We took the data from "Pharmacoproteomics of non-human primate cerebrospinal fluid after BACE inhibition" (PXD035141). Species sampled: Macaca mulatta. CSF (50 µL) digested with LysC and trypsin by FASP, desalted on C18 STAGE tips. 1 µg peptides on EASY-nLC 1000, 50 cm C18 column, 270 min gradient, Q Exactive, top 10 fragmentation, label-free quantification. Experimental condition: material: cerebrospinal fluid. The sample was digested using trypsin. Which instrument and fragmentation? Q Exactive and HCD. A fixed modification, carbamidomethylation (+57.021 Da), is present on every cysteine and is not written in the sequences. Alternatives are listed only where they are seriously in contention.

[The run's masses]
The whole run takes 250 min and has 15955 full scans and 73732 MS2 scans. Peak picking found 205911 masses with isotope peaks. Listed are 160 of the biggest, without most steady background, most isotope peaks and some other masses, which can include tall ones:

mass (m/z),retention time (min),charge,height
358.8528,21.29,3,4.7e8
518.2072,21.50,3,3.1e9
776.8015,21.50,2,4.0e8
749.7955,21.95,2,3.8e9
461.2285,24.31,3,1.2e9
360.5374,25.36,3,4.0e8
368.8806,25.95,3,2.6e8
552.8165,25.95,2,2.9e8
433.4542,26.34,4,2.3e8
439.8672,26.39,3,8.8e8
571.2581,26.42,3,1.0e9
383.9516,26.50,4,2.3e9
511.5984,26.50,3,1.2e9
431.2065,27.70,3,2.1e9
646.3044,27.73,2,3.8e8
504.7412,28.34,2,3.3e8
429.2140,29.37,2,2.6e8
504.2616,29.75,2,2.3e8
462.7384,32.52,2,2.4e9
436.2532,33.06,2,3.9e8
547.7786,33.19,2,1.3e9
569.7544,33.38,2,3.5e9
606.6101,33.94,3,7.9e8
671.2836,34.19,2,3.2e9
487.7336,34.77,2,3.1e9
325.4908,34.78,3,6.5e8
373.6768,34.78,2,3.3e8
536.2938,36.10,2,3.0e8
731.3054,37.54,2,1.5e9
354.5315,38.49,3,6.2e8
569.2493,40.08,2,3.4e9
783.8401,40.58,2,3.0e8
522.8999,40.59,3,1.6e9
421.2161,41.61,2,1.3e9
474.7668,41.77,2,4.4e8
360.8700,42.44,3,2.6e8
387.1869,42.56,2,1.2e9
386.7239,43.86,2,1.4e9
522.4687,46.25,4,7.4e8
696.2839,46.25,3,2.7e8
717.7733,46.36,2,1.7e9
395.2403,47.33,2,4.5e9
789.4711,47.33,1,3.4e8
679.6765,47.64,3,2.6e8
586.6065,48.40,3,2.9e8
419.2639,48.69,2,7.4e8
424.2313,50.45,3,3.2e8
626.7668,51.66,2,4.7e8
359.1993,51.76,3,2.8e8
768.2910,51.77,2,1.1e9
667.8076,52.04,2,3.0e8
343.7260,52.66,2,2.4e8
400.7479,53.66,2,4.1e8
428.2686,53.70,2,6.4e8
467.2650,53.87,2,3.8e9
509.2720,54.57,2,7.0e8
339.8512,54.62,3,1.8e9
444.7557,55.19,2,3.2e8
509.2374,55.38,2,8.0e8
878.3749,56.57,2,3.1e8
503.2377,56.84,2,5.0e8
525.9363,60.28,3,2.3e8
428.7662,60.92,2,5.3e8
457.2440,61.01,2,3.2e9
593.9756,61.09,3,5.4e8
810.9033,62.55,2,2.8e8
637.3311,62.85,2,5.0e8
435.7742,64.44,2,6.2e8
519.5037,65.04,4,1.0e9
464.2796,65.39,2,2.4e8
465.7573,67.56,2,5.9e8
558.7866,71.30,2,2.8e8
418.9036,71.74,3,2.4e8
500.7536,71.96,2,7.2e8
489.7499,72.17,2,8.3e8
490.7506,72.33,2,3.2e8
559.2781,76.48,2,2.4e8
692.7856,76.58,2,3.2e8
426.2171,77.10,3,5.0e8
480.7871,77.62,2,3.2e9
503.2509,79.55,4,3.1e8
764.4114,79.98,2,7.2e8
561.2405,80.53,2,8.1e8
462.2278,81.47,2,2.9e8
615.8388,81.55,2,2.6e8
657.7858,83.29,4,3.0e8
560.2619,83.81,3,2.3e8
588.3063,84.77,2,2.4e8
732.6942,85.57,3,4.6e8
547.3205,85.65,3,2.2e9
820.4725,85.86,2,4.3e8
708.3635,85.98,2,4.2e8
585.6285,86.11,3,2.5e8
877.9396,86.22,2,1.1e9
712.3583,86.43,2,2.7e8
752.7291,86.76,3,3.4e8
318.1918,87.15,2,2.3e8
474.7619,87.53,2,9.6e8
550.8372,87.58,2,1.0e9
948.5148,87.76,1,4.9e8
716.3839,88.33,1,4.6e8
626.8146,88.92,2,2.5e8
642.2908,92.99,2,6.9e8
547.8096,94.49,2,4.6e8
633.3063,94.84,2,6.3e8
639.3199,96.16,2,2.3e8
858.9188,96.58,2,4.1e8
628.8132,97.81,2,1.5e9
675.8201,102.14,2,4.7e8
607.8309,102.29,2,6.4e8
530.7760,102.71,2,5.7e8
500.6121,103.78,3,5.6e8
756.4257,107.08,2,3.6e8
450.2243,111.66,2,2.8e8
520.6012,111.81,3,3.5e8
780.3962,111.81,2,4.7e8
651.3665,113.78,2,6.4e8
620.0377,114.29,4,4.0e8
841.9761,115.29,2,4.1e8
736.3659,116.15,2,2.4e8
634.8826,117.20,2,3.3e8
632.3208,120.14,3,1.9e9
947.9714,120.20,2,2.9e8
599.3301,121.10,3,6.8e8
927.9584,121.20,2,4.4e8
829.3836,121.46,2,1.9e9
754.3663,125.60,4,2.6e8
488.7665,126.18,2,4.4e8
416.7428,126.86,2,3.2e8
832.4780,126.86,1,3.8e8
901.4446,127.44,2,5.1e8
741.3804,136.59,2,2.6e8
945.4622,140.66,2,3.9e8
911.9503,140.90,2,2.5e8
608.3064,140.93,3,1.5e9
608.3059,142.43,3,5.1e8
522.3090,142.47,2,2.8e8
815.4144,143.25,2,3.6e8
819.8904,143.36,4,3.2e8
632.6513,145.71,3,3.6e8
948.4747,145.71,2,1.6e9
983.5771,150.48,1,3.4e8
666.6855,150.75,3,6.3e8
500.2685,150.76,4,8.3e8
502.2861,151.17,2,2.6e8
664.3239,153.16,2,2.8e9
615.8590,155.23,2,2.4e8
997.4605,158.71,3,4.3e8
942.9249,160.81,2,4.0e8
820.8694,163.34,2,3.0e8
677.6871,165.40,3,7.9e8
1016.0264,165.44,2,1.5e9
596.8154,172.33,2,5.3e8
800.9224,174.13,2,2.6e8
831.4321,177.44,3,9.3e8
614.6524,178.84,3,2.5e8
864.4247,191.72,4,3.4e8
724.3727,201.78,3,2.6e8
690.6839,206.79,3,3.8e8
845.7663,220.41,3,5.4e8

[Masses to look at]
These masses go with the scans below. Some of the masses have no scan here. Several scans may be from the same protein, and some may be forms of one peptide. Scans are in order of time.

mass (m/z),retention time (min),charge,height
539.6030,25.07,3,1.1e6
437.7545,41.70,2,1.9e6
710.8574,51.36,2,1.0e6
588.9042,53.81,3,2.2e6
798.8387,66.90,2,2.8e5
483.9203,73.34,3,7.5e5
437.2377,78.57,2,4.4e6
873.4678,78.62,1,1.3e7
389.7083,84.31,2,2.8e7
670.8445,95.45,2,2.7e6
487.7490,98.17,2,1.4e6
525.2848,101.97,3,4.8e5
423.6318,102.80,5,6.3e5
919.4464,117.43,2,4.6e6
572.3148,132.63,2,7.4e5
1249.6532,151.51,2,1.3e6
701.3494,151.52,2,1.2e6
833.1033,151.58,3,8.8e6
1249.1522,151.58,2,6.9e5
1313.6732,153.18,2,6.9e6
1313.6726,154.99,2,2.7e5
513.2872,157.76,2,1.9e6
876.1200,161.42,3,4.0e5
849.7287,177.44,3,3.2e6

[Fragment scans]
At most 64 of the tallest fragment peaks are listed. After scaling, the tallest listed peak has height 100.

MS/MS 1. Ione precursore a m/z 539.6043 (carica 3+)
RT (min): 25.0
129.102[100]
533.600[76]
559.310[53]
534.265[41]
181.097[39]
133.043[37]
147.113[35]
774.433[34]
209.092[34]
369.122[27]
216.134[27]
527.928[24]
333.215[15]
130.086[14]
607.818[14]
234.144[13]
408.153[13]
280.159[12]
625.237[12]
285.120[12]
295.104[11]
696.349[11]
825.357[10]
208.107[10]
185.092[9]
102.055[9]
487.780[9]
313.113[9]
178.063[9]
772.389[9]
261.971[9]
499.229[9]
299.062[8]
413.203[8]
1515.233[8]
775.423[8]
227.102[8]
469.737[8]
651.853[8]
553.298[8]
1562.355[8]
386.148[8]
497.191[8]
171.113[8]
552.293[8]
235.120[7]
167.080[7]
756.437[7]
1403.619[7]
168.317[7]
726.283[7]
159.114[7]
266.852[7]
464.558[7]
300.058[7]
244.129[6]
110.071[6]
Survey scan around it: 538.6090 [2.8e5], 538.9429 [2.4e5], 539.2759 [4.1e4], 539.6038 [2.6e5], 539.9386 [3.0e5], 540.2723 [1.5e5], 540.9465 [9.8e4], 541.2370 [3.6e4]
Ion assignments: 129.102 = y1-H2O; 533.600 = p-H2O+++; 559.310 = y5; 133.043 = C(cam) immonium; 147.113 = y1; 774.433 = y7; 209.092 = b2-NH3; 369.122 = b3-NH3; 216.134 = y2-H2O; 333.215 = y3; 130.086 = y1-NH3; 607.818 = y11-NH3++; 234.144 = y2; 280.159 = y5++; 625.237 = b5-H2O; 696.349 = y12++; 825.357 = b7-H2O; 208.107 = b2-H2O; 102.055 = E immonium; 487.780 = y9++; 413.203 = int(PEVS); 227.102 = int(PE); 386.148 = b3; 497.191 = b4-NH3; 552.293 = y10++; 756.437 = y7-H2O; 726.283 = b6-H2O
Putative peptide: QPCQETVSKPEVSK
Estimated confidence: confident
From: Proline rich transmembrane protein 2 (PRRT2, F6YBL7)

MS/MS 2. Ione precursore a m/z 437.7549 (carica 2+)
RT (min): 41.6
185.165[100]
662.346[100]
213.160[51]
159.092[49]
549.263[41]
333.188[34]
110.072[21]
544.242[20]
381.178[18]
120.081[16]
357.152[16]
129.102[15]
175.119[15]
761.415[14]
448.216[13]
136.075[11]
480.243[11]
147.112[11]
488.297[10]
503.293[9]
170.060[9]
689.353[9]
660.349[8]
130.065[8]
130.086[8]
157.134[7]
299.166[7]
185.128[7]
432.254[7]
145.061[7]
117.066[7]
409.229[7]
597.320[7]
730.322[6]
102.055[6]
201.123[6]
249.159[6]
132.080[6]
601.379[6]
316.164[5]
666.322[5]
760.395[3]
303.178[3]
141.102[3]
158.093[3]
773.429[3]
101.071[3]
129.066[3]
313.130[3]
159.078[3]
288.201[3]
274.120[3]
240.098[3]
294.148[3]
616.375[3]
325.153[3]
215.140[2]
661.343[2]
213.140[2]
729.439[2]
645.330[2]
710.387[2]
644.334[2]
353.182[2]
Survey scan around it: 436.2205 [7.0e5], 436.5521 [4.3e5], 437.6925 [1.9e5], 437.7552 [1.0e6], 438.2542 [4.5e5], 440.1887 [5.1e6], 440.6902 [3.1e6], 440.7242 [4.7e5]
Ion assignments: 185.165 = a2; 662.346 = y6; 213.160 = b2; 549.263 = y5; 333.188 = y3; 175.119 = y1; 761.415 = y7; 448.216 = y4; 316.164 = y3-NH3; 158.093 = y1-NH3; 159.078 = int(TG); 215.140 = int(IT); 644.334 = y6-H2O
Putative peptide: IVITDTGR
Estimated confidence: confident
From: Contactin associated protein family member 4 (CNTNAP4, A0A5F7ZCP2)
Probable co-eluting peptide: RALFLQATPHR/3 at m/z 437.26, with 409.229 = y3; 488.297 = b4; 601.379 = b5; 729.439 = b6

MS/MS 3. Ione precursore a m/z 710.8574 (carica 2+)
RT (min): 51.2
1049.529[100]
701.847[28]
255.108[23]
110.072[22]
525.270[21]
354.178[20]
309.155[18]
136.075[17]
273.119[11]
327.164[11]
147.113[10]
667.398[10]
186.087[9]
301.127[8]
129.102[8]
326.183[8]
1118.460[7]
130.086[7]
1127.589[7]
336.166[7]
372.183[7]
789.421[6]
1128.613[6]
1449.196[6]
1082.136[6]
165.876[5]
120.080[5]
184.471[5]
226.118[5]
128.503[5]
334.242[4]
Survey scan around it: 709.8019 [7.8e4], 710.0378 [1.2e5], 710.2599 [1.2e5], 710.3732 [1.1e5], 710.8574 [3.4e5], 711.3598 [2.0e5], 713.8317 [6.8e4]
Ion assignments: 1049.529 = y10; 701.847 = p-H2O++; 255.108 = b3-H2O; 525.270 = y10++; 354.178 = b4-H2O; 136.075 = Y immonium; 273.119 = b3; 147.113 = y1; 186.087 = b2; 129.102 = y1-H2O; 130.086 = y1-NH3; 372.183 = b4; 789.421 = y8
Putative peptide: QGSVPYNSVTGPSK
Estimated confidence: probable
From: Sialate O-acetylesterase (EGK_07044, G7NCV8)

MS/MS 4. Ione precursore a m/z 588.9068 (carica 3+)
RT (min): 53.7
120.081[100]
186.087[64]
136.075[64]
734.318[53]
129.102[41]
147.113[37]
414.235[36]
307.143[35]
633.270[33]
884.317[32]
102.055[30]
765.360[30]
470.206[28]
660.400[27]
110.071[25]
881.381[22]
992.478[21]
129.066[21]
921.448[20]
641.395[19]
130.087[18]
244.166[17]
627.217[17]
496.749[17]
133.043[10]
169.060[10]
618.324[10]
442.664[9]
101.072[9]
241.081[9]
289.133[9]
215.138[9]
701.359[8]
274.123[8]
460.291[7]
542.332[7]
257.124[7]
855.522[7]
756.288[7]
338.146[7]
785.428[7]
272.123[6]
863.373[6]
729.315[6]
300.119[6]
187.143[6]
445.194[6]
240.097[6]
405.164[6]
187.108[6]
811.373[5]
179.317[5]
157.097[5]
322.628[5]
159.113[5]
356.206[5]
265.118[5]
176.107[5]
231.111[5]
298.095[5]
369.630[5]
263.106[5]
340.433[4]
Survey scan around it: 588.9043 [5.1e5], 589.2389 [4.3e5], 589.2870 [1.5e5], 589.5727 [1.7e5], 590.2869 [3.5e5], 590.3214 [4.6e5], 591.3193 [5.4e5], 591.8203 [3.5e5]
Ion assignments: 120.081 = F immonium; 136.075 = Y immonium; 734.318 = y5; 129.102 = y1-H2O; 147.113 = y1; 307.143 = y2; 633.270 = y4; 884.317 = b7; 102.055 = E immonium; 470.206 = y3; 110.071 = H immonium; 881.381 = y6; 130.087 = y1-NH3; 627.217 = b5; 133.043 = C(cam) immonium; 442.664 = b7++; 101.072 = Q immonium; 289.133 = y2-H2O; 338.146 = b3; 863.373 = y6-H2O; 265.118 = int(TY); 298.095 = int(HC); 369.630 = b6-NH3++
Putative peptide: AEHCEQEFTYYCK
Estimated confidence: confident
From: Contactin associated protein family member 4 (CNTNAP4, A0A5F7ZCP2)

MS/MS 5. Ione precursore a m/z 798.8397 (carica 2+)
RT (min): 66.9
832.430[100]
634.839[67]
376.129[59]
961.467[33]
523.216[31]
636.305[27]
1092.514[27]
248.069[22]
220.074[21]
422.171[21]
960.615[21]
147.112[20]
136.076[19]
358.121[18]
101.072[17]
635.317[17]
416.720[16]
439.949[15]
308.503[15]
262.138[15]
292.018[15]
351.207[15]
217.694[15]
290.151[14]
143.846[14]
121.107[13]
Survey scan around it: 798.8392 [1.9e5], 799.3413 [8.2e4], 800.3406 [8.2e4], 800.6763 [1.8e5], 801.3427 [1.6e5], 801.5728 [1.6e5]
Ion assignments: 832.430 = y7; 376.129 = b3; 961.467 = y8; 523.216 = y4; 636.305 = y5; 1092.514 = y9; 248.069 = b2; 220.074 = a2; 422.171 = y3; 147.112 = y1; 358.121 = b3-H2O; 101.072 = Q immonium; 416.720 = y7++; 262.138 = y2
Putative peptide: CSQEMEPVITCDK
Estimated confidence: confident
From: Epsilon-sarcoglycan (SGCE, A0A5F8AF12)

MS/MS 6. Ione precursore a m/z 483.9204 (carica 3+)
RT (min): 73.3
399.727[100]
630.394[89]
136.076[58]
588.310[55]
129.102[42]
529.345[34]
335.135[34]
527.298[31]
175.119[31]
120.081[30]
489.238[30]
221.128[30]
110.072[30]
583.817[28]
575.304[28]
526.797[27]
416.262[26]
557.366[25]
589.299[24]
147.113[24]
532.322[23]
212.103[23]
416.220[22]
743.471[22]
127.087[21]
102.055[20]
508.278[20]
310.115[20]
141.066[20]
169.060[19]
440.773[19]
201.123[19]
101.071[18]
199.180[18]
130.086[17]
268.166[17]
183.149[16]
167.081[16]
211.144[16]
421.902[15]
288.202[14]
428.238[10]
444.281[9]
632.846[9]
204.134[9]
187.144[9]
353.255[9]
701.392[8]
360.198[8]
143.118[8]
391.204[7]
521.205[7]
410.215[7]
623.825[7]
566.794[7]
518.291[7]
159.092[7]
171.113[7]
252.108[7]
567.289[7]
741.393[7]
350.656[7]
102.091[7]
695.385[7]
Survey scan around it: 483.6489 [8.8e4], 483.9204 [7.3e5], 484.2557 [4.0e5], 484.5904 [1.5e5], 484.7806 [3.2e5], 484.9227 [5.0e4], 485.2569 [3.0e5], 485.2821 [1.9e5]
Ion assignments: 630.394 = y5; 529.345 = y4; 527.298 = y9++ isotope; 175.119 = y1; 110.072 = H immonium; 583.817 = y10++; 575.304 = y10-NH3++; 526.797 = y9++; 416.262 = y3; 743.471 = y6; 102.055 = a1; 310.115 = int(GDH); 169.060 = b2-H2O; 440.773 = y7++; 101.071 = Q immonium; 421.902 = y11+++; 288.202 = y2; 623.825 = y11-NH3++
Putative peptide: EGPNGDHITLQLR
Estimated confidence: confident
From: Contactin associated protein family member 4 (CNTNAP4, A0A5F7ZCP2)

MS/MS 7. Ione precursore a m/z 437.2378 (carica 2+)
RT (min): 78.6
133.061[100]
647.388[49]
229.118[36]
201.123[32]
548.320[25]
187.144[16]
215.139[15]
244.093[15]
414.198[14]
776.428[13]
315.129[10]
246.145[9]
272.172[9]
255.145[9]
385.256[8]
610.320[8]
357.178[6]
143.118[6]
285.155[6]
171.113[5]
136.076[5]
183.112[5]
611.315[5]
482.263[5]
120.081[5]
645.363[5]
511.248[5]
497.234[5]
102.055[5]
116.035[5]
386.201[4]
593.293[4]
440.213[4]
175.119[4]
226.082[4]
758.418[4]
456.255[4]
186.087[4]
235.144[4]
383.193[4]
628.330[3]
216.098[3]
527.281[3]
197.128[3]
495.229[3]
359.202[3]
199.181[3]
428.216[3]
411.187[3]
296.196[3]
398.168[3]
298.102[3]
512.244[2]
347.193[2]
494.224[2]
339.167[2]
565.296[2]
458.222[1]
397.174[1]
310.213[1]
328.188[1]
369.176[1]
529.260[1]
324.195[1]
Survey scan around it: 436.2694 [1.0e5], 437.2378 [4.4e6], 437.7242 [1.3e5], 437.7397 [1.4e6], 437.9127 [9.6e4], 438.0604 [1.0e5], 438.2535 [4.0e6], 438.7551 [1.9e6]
Ion assignments: 133.061 = y1; 229.118 = y2-NH3; 414.198 = b4; 315.129 = int(ANE); 246.145 = y2; 610.320 = b6-H2O; 357.178 = int(NEI); 143.118 = a2; 285.155 = b3; 171.113 = b2; 102.055 = E immonium; 116.035 = y1-NH3; 386.201 = a4; 628.330 = b6; 527.281 = b5; 428.216 = int(ANEI); 347.193 = y3; 339.167 = int(NEI-H2O); 458.222 = int(NEIT); 397.174 = b4-NH3
Putative peptide: VANEITLN
Estimated confidence: confident
From: Lumican (LUM, F6PRP0)

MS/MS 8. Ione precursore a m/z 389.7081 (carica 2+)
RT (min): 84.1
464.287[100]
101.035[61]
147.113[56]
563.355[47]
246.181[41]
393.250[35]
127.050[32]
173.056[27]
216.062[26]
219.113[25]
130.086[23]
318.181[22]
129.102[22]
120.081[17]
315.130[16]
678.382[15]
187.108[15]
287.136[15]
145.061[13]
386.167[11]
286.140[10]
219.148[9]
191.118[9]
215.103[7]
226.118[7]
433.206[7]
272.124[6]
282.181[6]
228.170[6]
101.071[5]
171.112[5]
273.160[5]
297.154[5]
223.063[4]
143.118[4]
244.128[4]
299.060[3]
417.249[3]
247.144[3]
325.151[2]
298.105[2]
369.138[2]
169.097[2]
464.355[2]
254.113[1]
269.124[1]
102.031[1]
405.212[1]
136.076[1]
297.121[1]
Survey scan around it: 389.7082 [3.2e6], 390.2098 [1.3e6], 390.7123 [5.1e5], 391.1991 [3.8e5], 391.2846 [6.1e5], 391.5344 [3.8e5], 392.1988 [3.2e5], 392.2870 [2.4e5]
Ion assignments: no assignments
Putative peptide: unidentified

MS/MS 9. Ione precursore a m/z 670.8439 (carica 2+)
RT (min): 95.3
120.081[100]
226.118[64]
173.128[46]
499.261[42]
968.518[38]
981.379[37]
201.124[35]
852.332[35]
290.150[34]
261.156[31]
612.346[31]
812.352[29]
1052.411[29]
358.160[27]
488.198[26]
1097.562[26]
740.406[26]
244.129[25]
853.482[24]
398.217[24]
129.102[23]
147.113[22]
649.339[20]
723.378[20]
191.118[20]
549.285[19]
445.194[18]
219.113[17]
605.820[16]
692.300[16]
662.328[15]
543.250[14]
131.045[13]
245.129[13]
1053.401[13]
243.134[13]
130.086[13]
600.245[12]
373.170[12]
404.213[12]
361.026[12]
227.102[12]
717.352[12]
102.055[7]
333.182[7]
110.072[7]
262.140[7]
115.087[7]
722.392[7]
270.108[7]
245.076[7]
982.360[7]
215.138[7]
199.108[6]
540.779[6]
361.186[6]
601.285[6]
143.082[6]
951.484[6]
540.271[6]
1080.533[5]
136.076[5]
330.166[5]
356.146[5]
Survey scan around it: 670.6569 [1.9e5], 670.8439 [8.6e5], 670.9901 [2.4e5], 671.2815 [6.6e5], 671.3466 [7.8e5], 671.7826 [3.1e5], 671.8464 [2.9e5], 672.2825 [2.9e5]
Ion assignments: 226.118 = b2-H2O; 499.261 = y4; 968.518 = y8; 261.156 = y2; 612.346 = y5; 358.160 = int(LED); 488.198 = b4; 1097.562 = y9; 740.406 = y6; 244.129 = b2; 853.482 = y7; 398.217 = y3; 129.102 = y1-H2O; 147.113 = y1; 723.378 = y6-NH3; 549.285 = y9++; 605.820 = y10++; 662.328 = p-NH3++; 131.045 = b1; 243.134 = int(LE); 130.086 = y1-NH3; 373.170 = b3; 102.055 = E immonium; 110.072 = H immonium; 722.392 = y6-H2O; 245.076 = int(ED); 215.138 = int(LT); 601.285 = b5; 951.484 = y8-NH3; 540.271 = y9-H2O++; 1080.533 = b9
Putative peptide: [+43.0058]-SLEDLQLTHNK
Estimated confidence: probable
From: Lumican (LUM, F6PRP0)

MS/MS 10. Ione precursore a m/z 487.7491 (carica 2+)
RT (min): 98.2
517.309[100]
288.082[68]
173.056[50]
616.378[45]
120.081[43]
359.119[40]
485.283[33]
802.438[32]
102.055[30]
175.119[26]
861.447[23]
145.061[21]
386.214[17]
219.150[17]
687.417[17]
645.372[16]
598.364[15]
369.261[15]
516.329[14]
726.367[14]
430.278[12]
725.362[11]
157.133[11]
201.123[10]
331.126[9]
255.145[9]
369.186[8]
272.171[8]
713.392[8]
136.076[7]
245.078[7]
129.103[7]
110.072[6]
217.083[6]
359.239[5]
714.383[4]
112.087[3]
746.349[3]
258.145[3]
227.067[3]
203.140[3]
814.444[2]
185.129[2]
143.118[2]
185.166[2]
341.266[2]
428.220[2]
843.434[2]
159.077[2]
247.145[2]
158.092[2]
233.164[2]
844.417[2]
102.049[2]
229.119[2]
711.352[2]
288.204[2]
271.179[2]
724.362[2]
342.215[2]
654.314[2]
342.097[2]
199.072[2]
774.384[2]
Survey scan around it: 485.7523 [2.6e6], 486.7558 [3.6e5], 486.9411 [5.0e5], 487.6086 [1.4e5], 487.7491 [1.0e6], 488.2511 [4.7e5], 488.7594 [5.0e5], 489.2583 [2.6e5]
Ion assignments: 517.309 = y5; 288.082 = b2; 173.056 = b1; 616.378 = y6; 359.119 = b3; 802.438 = y8; 102.055 = E immonium; 175.119 = y1; 145.061 = a1; 687.417 = y7; 598.364 = y6-H2O; 430.278 = y4; 157.133 = int(AL-CO); 331.126 = a3; 359.239 = y3; 112.087 = R-NH3 immonium; 258.145 = int(AVS); 185.129 = int(AL); 159.077 = int(SA); 158.092 = y1-NH3; 288.204 = y2; 271.179 = y2-NH3; 342.215 = y3-NH3
Putative peptide: [+43.0058]-EDAVSAALR
Estimated confidence: probable
From: Lumican (LUM, F6PRP0)

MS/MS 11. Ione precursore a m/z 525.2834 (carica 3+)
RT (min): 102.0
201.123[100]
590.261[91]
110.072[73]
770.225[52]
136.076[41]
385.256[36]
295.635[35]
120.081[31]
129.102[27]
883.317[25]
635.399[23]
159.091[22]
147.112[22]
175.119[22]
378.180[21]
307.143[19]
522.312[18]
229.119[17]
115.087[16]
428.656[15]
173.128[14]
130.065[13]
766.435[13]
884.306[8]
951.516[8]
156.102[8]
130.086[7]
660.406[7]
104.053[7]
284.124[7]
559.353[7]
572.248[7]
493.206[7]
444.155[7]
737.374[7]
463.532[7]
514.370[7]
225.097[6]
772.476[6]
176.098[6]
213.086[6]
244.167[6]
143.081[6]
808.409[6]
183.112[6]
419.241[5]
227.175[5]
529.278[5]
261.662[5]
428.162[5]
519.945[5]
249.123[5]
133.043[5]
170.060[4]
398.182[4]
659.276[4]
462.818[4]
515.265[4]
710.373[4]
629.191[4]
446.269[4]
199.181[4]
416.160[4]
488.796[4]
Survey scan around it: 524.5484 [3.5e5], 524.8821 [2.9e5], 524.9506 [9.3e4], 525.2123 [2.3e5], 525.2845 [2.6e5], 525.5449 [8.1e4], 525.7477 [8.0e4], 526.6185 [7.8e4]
Ion assignments: 110.072 = H immonium; 385.256 = y3; 635.399 = y5; 159.091 = W immonium; 175.119 = y1; 522.312 = y4; 766.435 = y6; 951.516 = y8; 104.053 = M immonium; 737.374 = b6; 225.097 = b2; 808.409 = b7; 419.241 = y7++; 261.662 = y4++; 710.373 = y12-NH3++
Putative peptide: HSVLWNAMIHPLR
Estimated confidence: confident
From: Sialate O-acetylesterase (EGK_07044, G7NCV8)

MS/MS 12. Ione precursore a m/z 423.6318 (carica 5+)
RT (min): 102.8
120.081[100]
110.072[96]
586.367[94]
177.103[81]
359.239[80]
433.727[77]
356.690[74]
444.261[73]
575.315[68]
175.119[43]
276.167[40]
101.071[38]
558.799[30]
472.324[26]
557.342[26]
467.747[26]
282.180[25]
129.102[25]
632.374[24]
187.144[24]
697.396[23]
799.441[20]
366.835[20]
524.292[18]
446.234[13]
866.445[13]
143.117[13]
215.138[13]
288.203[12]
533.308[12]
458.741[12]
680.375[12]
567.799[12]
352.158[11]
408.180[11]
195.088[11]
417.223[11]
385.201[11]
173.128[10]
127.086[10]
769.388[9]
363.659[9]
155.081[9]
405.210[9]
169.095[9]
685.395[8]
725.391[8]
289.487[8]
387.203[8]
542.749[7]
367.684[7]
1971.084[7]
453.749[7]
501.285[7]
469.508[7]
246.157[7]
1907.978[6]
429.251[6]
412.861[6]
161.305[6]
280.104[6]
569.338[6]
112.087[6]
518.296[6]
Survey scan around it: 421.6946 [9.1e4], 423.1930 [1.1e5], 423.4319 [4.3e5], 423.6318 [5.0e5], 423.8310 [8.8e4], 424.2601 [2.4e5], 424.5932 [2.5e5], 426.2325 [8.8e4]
Ion assignments: 120.081 = F immonium; 110.072 = H immonium; 177.103 = a2; 433.727 = y8++; 356.690 = y6++; 575.315 = y5; 175.119 = y1; 276.167 = y2; 101.071 = Q immonium; 558.799 = b10-H2O++; 467.747 = b8++; 187.144 = int(TI-CO); 524.292 = b9++; 866.445 = y8; 215.138 = int(TI); 458.741 = b8-H2O++; 567.799 = b10++; 195.088 = int(GH); 417.223 = b7++; 385.201 = y7++; 127.086 = int(PG-CO); 769.388 = y7; 155.081 = int(PG); 405.210 = y3; 289.487 = y8+++; 387.203 = y3-H2O; 112.087 = R-NH3 immonium; 518.296 = y4
Putative peptide: GFQHLLHTISLPGHGLETR at M+1
Estimated confidence: confident
From: Serpin family A member 4 (SERPINA4, A0A5F7ZU91)

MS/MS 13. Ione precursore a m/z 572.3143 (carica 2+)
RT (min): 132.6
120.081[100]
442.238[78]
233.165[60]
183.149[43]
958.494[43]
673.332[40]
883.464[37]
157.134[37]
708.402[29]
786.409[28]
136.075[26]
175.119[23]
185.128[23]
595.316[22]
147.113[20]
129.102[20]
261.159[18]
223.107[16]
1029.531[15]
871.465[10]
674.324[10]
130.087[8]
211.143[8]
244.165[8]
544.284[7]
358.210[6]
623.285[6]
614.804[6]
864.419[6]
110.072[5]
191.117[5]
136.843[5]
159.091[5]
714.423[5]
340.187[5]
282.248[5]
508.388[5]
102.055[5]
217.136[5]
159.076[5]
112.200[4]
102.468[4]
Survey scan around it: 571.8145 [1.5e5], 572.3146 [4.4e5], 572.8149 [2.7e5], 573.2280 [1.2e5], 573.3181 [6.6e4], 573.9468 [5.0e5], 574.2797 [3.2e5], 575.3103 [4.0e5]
Ion assignments: 120.081 = F immonium; 442.238 = y7++; 233.165 = a2; 183.149 = int(LP-CO); 673.332 = y5; 883.464 = y7; 786.409 = b6; 147.113 = y1; 129.102 = y1-H2O; 261.159 = b2; 130.087 = y1-NH3; 211.143 = int(LP); 244.165 = y2; 544.284 = y4; 358.210 = b3; 159.091 = W immonium; 340.187 = int(PLE); 102.055 = E immonium
Putative peptide: FLPLEWNPK
Estimated confidence: confident
From: Contactin associated protein family member 4 (CNTNAP4, A0A5F7ZCP2)

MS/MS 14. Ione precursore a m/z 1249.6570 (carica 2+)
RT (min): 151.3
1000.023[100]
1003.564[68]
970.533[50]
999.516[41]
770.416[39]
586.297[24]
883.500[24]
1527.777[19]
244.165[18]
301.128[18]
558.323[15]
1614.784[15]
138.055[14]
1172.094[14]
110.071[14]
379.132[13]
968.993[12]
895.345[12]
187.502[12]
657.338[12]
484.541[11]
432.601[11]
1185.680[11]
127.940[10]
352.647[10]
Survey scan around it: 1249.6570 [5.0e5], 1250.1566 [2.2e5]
Ion assignments: 970.533 = b9; 770.416 = b7; 586.297 = b5; 883.500 = b8; 1527.777 = y14; 244.165 = y2; 301.128 = b2; 558.323 = y5; 1614.784 = y15; 110.071 = H immonium; 657.338 = b6
Putative peptide: HYTIAALLSPYSYSTTAVVTNPK at M+1
Estimated confidence: probable
From: Transthyretin (TTR, A0A5F8AU90)

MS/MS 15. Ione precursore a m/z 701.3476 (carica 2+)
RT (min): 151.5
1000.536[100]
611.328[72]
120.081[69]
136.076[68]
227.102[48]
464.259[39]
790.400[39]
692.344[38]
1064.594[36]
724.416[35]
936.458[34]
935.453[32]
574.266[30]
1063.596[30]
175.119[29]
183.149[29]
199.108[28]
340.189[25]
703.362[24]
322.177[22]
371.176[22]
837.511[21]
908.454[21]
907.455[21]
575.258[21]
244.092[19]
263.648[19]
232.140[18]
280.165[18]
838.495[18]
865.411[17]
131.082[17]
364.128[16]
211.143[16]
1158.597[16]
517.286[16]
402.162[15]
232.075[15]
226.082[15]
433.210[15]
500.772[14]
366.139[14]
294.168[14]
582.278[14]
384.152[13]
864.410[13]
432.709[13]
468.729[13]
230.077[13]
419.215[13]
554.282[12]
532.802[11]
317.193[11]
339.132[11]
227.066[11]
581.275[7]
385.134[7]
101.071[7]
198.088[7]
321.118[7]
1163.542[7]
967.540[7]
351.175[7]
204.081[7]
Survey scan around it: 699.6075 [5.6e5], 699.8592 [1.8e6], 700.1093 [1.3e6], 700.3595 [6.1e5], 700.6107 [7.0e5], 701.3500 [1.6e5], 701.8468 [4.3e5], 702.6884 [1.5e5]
Ion assignments: 1000.536 = y8; 790.400 = y6; 692.344 = p-H2O++; 175.119 = y1; 703.362 = y5; 244.092 = b2; 232.140 = y2; 1158.597 = y10; 517.286 = y4; 402.162 = b4; 226.082 = b2-H2O; 500.772 = y8++; 384.152 = b4-H2O; 227.066 = b2-NH3; 385.134 = b4-NH3; 101.071 = a1
Putative peptide: QDGTPLSWWVGR
Estimated confidence: confident
From: Contactin associated protein family member 4 (CNTNAP4, A0A5F7ZCP2)

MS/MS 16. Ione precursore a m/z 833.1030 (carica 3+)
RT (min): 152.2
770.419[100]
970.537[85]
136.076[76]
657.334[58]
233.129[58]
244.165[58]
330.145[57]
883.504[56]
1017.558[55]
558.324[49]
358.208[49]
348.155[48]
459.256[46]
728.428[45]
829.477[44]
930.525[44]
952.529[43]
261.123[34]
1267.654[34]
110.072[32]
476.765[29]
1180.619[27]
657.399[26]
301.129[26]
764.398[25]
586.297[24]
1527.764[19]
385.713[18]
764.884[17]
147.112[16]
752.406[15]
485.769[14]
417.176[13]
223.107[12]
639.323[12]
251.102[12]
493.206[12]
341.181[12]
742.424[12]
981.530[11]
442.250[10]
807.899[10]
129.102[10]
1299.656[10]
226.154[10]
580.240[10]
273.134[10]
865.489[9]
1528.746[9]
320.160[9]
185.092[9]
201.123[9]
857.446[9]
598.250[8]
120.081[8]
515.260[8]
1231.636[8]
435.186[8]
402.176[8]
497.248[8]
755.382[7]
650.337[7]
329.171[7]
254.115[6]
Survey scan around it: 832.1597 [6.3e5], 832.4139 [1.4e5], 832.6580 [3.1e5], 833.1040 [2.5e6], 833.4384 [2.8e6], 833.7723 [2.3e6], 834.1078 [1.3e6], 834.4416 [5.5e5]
Ion assignments: 770.419 = b7; 970.537 = b9; 136.076 = Y immonium; 657.334 = b6; 233.129 = int(PY-CO); 244.165 = y2; 330.145 = int(SPY-H2O); 883.504 = b8; 1017.558 = y10; 558.324 = y5; 358.208 = y3; 348.155 = int(SPY); 459.256 = y4; 728.428 = y7; 829.477 = y8; 930.525 = y9; 952.529 = b9-H2O; 261.123 = int(PY); 1267.654 = y12; 110.072 = H immonium; 476.765 = b9-H2O++; 1180.619 = y11; 301.129 = b2; 586.297 = b5; 1527.764 = y14; 385.713 = b7++; 147.112 = y1; 752.406 = b7-H2O; 485.769 = b9++; 223.107 = int(YS-CO); 639.323 = b6-H2O; 251.102 = int(YS); 341.181 = y3-NH3; 742.424 = a7; 442.250 = b8++; 807.899 = y15++; 129.102 = y1-H2O; 226.154 = y2-H2O; 273.134 = a2; 865.489 = b8-H2O; 185.092 = int(SP); 201.123 = int(LS); 598.250 = int(PYSYS); 515.260 = b4; 435.186 = int(SPYS); 402.176 = b3; 497.248 = b4-H2O; 755.382 = y14-H2O++; 650.337 = b12-H2O++; 329.171 = b6++
Putative peptide: HYTIAALLSPYSYSTTAVVTNPK
Estimated confidence: confident
From: Transthyretin (TTR, A0A5F8AU90)

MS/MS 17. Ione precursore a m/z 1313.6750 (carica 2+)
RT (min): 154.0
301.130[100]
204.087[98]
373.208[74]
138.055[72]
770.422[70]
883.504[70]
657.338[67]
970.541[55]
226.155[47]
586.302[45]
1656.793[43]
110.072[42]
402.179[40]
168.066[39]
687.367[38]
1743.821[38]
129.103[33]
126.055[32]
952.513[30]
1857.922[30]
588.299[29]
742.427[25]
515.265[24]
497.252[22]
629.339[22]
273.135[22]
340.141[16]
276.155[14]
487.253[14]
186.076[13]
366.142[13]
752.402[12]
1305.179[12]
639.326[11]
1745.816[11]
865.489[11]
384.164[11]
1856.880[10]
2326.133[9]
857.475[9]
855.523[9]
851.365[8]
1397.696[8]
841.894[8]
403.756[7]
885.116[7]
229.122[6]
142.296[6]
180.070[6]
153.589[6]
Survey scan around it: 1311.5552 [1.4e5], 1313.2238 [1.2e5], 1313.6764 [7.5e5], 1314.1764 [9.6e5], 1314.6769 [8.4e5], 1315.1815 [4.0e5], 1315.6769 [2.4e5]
Compared with scan 16, the neutral mass is about 129.05 Da heavier. Recurring here: scan 16's b2, b3, b4, b5, b6, b7, b8 and b9. Shifted by that mass: that scan's y1 to 276.155 (y2 here), y2 to 373.208 (y3 here), y3 to 487.253 (y4 here), y4 to 588.299 (y5 here), y5 to 687.367 (y6 here).
Ion assignments: 301.130 = b2; 373.208 = y3; 770.422 = b7; 883.504 = b8; 657.338 = b6; 970.541 = b9; 226.155 = int(PK); 586.302 = b5; 1656.793 = y15; 110.072 = H immonium; 402.179 = b3; 687.367 = y6; 952.513 = b9-H2O; 588.299 = y5; 742.427 = a7; 515.265 = b4; 497.252 = b4-H2O; 629.339 = a6; 273.135 = a2; 276.155 = y2; 487.253 = y4; 752.402 = b7-H2O; 1305.179 = p-NH3++; 639.326 = b6-H2O; 865.489 = b8-H2O; 384.164 = b3-H2O; 857.475 = y8
Putative peptide: HYTIAALLSPYSYSTTAVVTNPKE
Estimated confidence: confident
From: Transthyretin (TTR, A0A5F8AU90)

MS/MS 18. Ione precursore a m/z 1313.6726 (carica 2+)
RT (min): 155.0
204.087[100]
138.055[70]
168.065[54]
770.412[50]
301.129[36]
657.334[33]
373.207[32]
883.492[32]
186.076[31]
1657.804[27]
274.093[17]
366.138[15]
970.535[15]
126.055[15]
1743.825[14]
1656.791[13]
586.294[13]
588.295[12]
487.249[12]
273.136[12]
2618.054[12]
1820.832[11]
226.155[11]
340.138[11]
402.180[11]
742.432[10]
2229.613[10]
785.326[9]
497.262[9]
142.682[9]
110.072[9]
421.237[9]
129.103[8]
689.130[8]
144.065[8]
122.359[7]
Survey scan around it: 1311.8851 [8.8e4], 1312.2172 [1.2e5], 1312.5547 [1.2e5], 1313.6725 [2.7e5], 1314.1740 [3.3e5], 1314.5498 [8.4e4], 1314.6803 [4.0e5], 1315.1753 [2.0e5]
Same precursor as scan 17. The peaks in common include scan 17's b6, b7, b8, b9, y3, y4, y5 and y15.
Ion assignments: 770.412 = b7; 301.129 = b2; 657.334 = b6; 373.207 = y3; 883.492 = b8; 970.535 = b9; 1743.825 = y16; 1656.791 = y15; 586.294 = b5; 588.295 = y5; 487.249 = y4; 273.136 = a2; 402.180 = b3; 110.072 = H immonium
Putative peptide: HYTIAALLSPYSYSTTAVVTNPKE
Estimated confidence: probable
From: Transthyretin (TTR, A0A5F8AU90)

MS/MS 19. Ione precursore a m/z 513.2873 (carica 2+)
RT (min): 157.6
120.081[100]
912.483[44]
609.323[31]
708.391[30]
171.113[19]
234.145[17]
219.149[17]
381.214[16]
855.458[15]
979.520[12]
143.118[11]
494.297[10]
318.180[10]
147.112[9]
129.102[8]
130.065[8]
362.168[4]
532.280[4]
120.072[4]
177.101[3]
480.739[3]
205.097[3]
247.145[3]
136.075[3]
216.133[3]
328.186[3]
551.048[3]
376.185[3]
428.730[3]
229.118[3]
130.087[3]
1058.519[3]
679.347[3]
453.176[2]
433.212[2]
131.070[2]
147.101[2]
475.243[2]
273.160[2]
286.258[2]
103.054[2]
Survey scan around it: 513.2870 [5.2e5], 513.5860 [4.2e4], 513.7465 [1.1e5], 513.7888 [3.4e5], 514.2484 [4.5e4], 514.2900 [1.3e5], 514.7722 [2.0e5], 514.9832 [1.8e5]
Ion assignments: 120.081 = F immonium; 912.483 = y8; 609.323 = y5; 708.391 = y6; 171.113 = b2; 234.145 = y2; 219.149 = int(FV-CO); 381.214 = y3; 855.458 = y7; 143.118 = a2; 494.297 = y4; 318.180 = b3; 147.112 = y1; 129.102 = y1-H2O; 362.168 = int(FVD); 532.280 = b5; 177.101 = int(GF-CO); 205.097 = int(GF); 247.145 = int(FV); 216.133 = y2-H2O; 328.186 = int(VDL); 376.185 = int(DLF); 229.118 = int(DL); 130.087 = y1-NH3
Putative peptide: LGFVDLFSK
Estimated confidence: confident
From: Serpin family A member 4 (SERPINA4, A0A5F7ZU91)

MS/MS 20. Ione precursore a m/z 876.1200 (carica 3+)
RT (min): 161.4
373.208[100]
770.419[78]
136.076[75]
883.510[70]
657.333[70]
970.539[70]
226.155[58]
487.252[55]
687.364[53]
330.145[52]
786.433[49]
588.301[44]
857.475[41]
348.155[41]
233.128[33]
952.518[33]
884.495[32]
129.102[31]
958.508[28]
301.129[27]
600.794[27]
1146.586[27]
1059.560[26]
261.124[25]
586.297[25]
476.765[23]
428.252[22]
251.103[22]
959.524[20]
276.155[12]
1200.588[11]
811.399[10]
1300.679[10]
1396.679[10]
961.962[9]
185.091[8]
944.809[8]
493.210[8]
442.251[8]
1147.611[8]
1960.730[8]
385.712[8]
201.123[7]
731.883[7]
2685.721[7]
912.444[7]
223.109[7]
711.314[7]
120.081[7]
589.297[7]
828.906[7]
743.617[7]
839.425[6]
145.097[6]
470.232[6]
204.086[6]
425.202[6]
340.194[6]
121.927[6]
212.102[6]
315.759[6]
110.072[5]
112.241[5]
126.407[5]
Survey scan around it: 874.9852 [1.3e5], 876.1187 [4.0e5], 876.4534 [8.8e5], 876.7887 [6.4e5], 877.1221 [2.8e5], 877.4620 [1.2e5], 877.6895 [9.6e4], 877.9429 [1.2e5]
The same neutral mass as scan 17, in a different charge state, but 7 min later. The peaks in common include that scan's b8, b9, y2, y3, y4, y5, y6 and y8.
Ion assignments: 373.208 = y3; 770.419 = b7; 136.076 = Y immonium; 883.510 = b8; 657.333 = b6; 970.539 = b9; 226.155 = int(PK); 487.252 = y4; 687.364 = y6; 330.145 = int(SPY-H2O); 786.433 = y7; 588.301 = y5; 857.475 = y8; 348.155 = int(SPY); 233.128 = int(PY-CO); 952.518 = b9-H2O; 958.508 = y9; 301.129 = b2; 1146.586 = y11; 1059.560 = y10; 261.124 = int(PY); 586.297 = b5; 476.765 = b9-H2O++; 251.103 = int(YS); 276.155 = y2; 1396.679 = y13; 185.091 = int(SP); 442.251 = b8++; 385.712 = b7++; 201.123 = int(LS); 731.883 = b13-H2O++; 223.109 = int(YS-CO); 828.906 = y15++; 470.232 = y4-NH3; 340.194 = int(NPK); 212.102 = int(NP); 110.072 = H immonium
Putative peptide: HYTIAALLSPYSYSTTAVVTNPKE
Estimated confidence: confident
From: Transthyretin (TTR, A0A5F8AU90)

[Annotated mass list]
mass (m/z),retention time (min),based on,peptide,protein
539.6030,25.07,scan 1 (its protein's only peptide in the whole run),QPCQETVSKPEVSK,PRRT2 (rests on one peptide)
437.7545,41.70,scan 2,IVITDTGR,CNTNAP4
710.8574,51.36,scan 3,QGSVPYNSVTGPSK,Sialate O-acetylesterase (G7NCV8)
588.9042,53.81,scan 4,AEHCEQEFTYYCK,CNTNAP4
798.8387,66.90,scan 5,CSQEMEPVITCDK,SGCE
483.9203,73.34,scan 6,EGPNGDHITLQLR,CNTNAP4
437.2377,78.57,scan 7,VANEITLN,LUM
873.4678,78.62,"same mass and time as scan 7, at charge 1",VANEITLN,LUM
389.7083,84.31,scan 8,unknown,-
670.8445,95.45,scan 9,[+43.0058]-SLEDLQLTHNK,LUM
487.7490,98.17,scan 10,[+43.0058]-EDAVSAALR,LUM
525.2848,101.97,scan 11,HSVLWNAMIHPLR,Sialate O-acetylesterase (G7NCV8)
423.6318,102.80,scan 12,GFQHLLHTISLPGHGLETR at M+1,SERPINA4
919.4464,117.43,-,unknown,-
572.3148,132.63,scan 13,FLPLEWNPK,CNTNAP4
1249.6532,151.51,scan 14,HYTIAALLSPYSYSTTAVVTNPK at M+1,TTR
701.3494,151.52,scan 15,QDGTPLSWWVGR,CNTNAP4
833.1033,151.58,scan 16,HYTIAALLSPYSYSTTAVVTNPK,TTR
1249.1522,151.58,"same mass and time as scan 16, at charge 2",HYTIAALLSPYSYSTTAVVTNPK,TTR
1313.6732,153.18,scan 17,HYTIAALLSPYSYSTTAVVTNPKE,TTR
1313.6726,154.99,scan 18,HYTIAALLSPYSYSTTAVVTNPKE,TTR
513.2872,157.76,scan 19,LGFVDLFSK,SERPINA4
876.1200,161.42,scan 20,HYTIAALLSPYSYSTTAVVTNPKE,TTR
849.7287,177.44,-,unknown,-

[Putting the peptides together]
- Scans 2, 4, 6, 13 and 15: 5 peptides of Contactin associated protein family member 4 (CNTNAP4, A0A5F7ZCP2). These scans cover residues 157-165, 225-237, 673-685, 693-704 and 764-771 of its 1308 residues.
- Scans 3 and 11: 2 peptides of Sialate O-acetylesterase (EGK_07044, G7NCV8). These scans cover residues 292-318 of its 575 residues.
- Scans 7, 9 and 10: 3 peptides of Lumican (LUM, F6PRP0). These scans cover residues 138-148, 173-181 and 331-338 of its 338 residues.
- Scans 12 and 19: 2 peptides of Serpin family A member 4 (SERPINA4, A0A5F7ZU91). These scans cover residues 120-138 and 336-344 of its 427 residues.
- Scans 14, 16, 17, 18 and 20: 2 peptides of Transthyretin (TTR, A0A5F8AU90). These scans cover residues 126-149 of its 149 residues.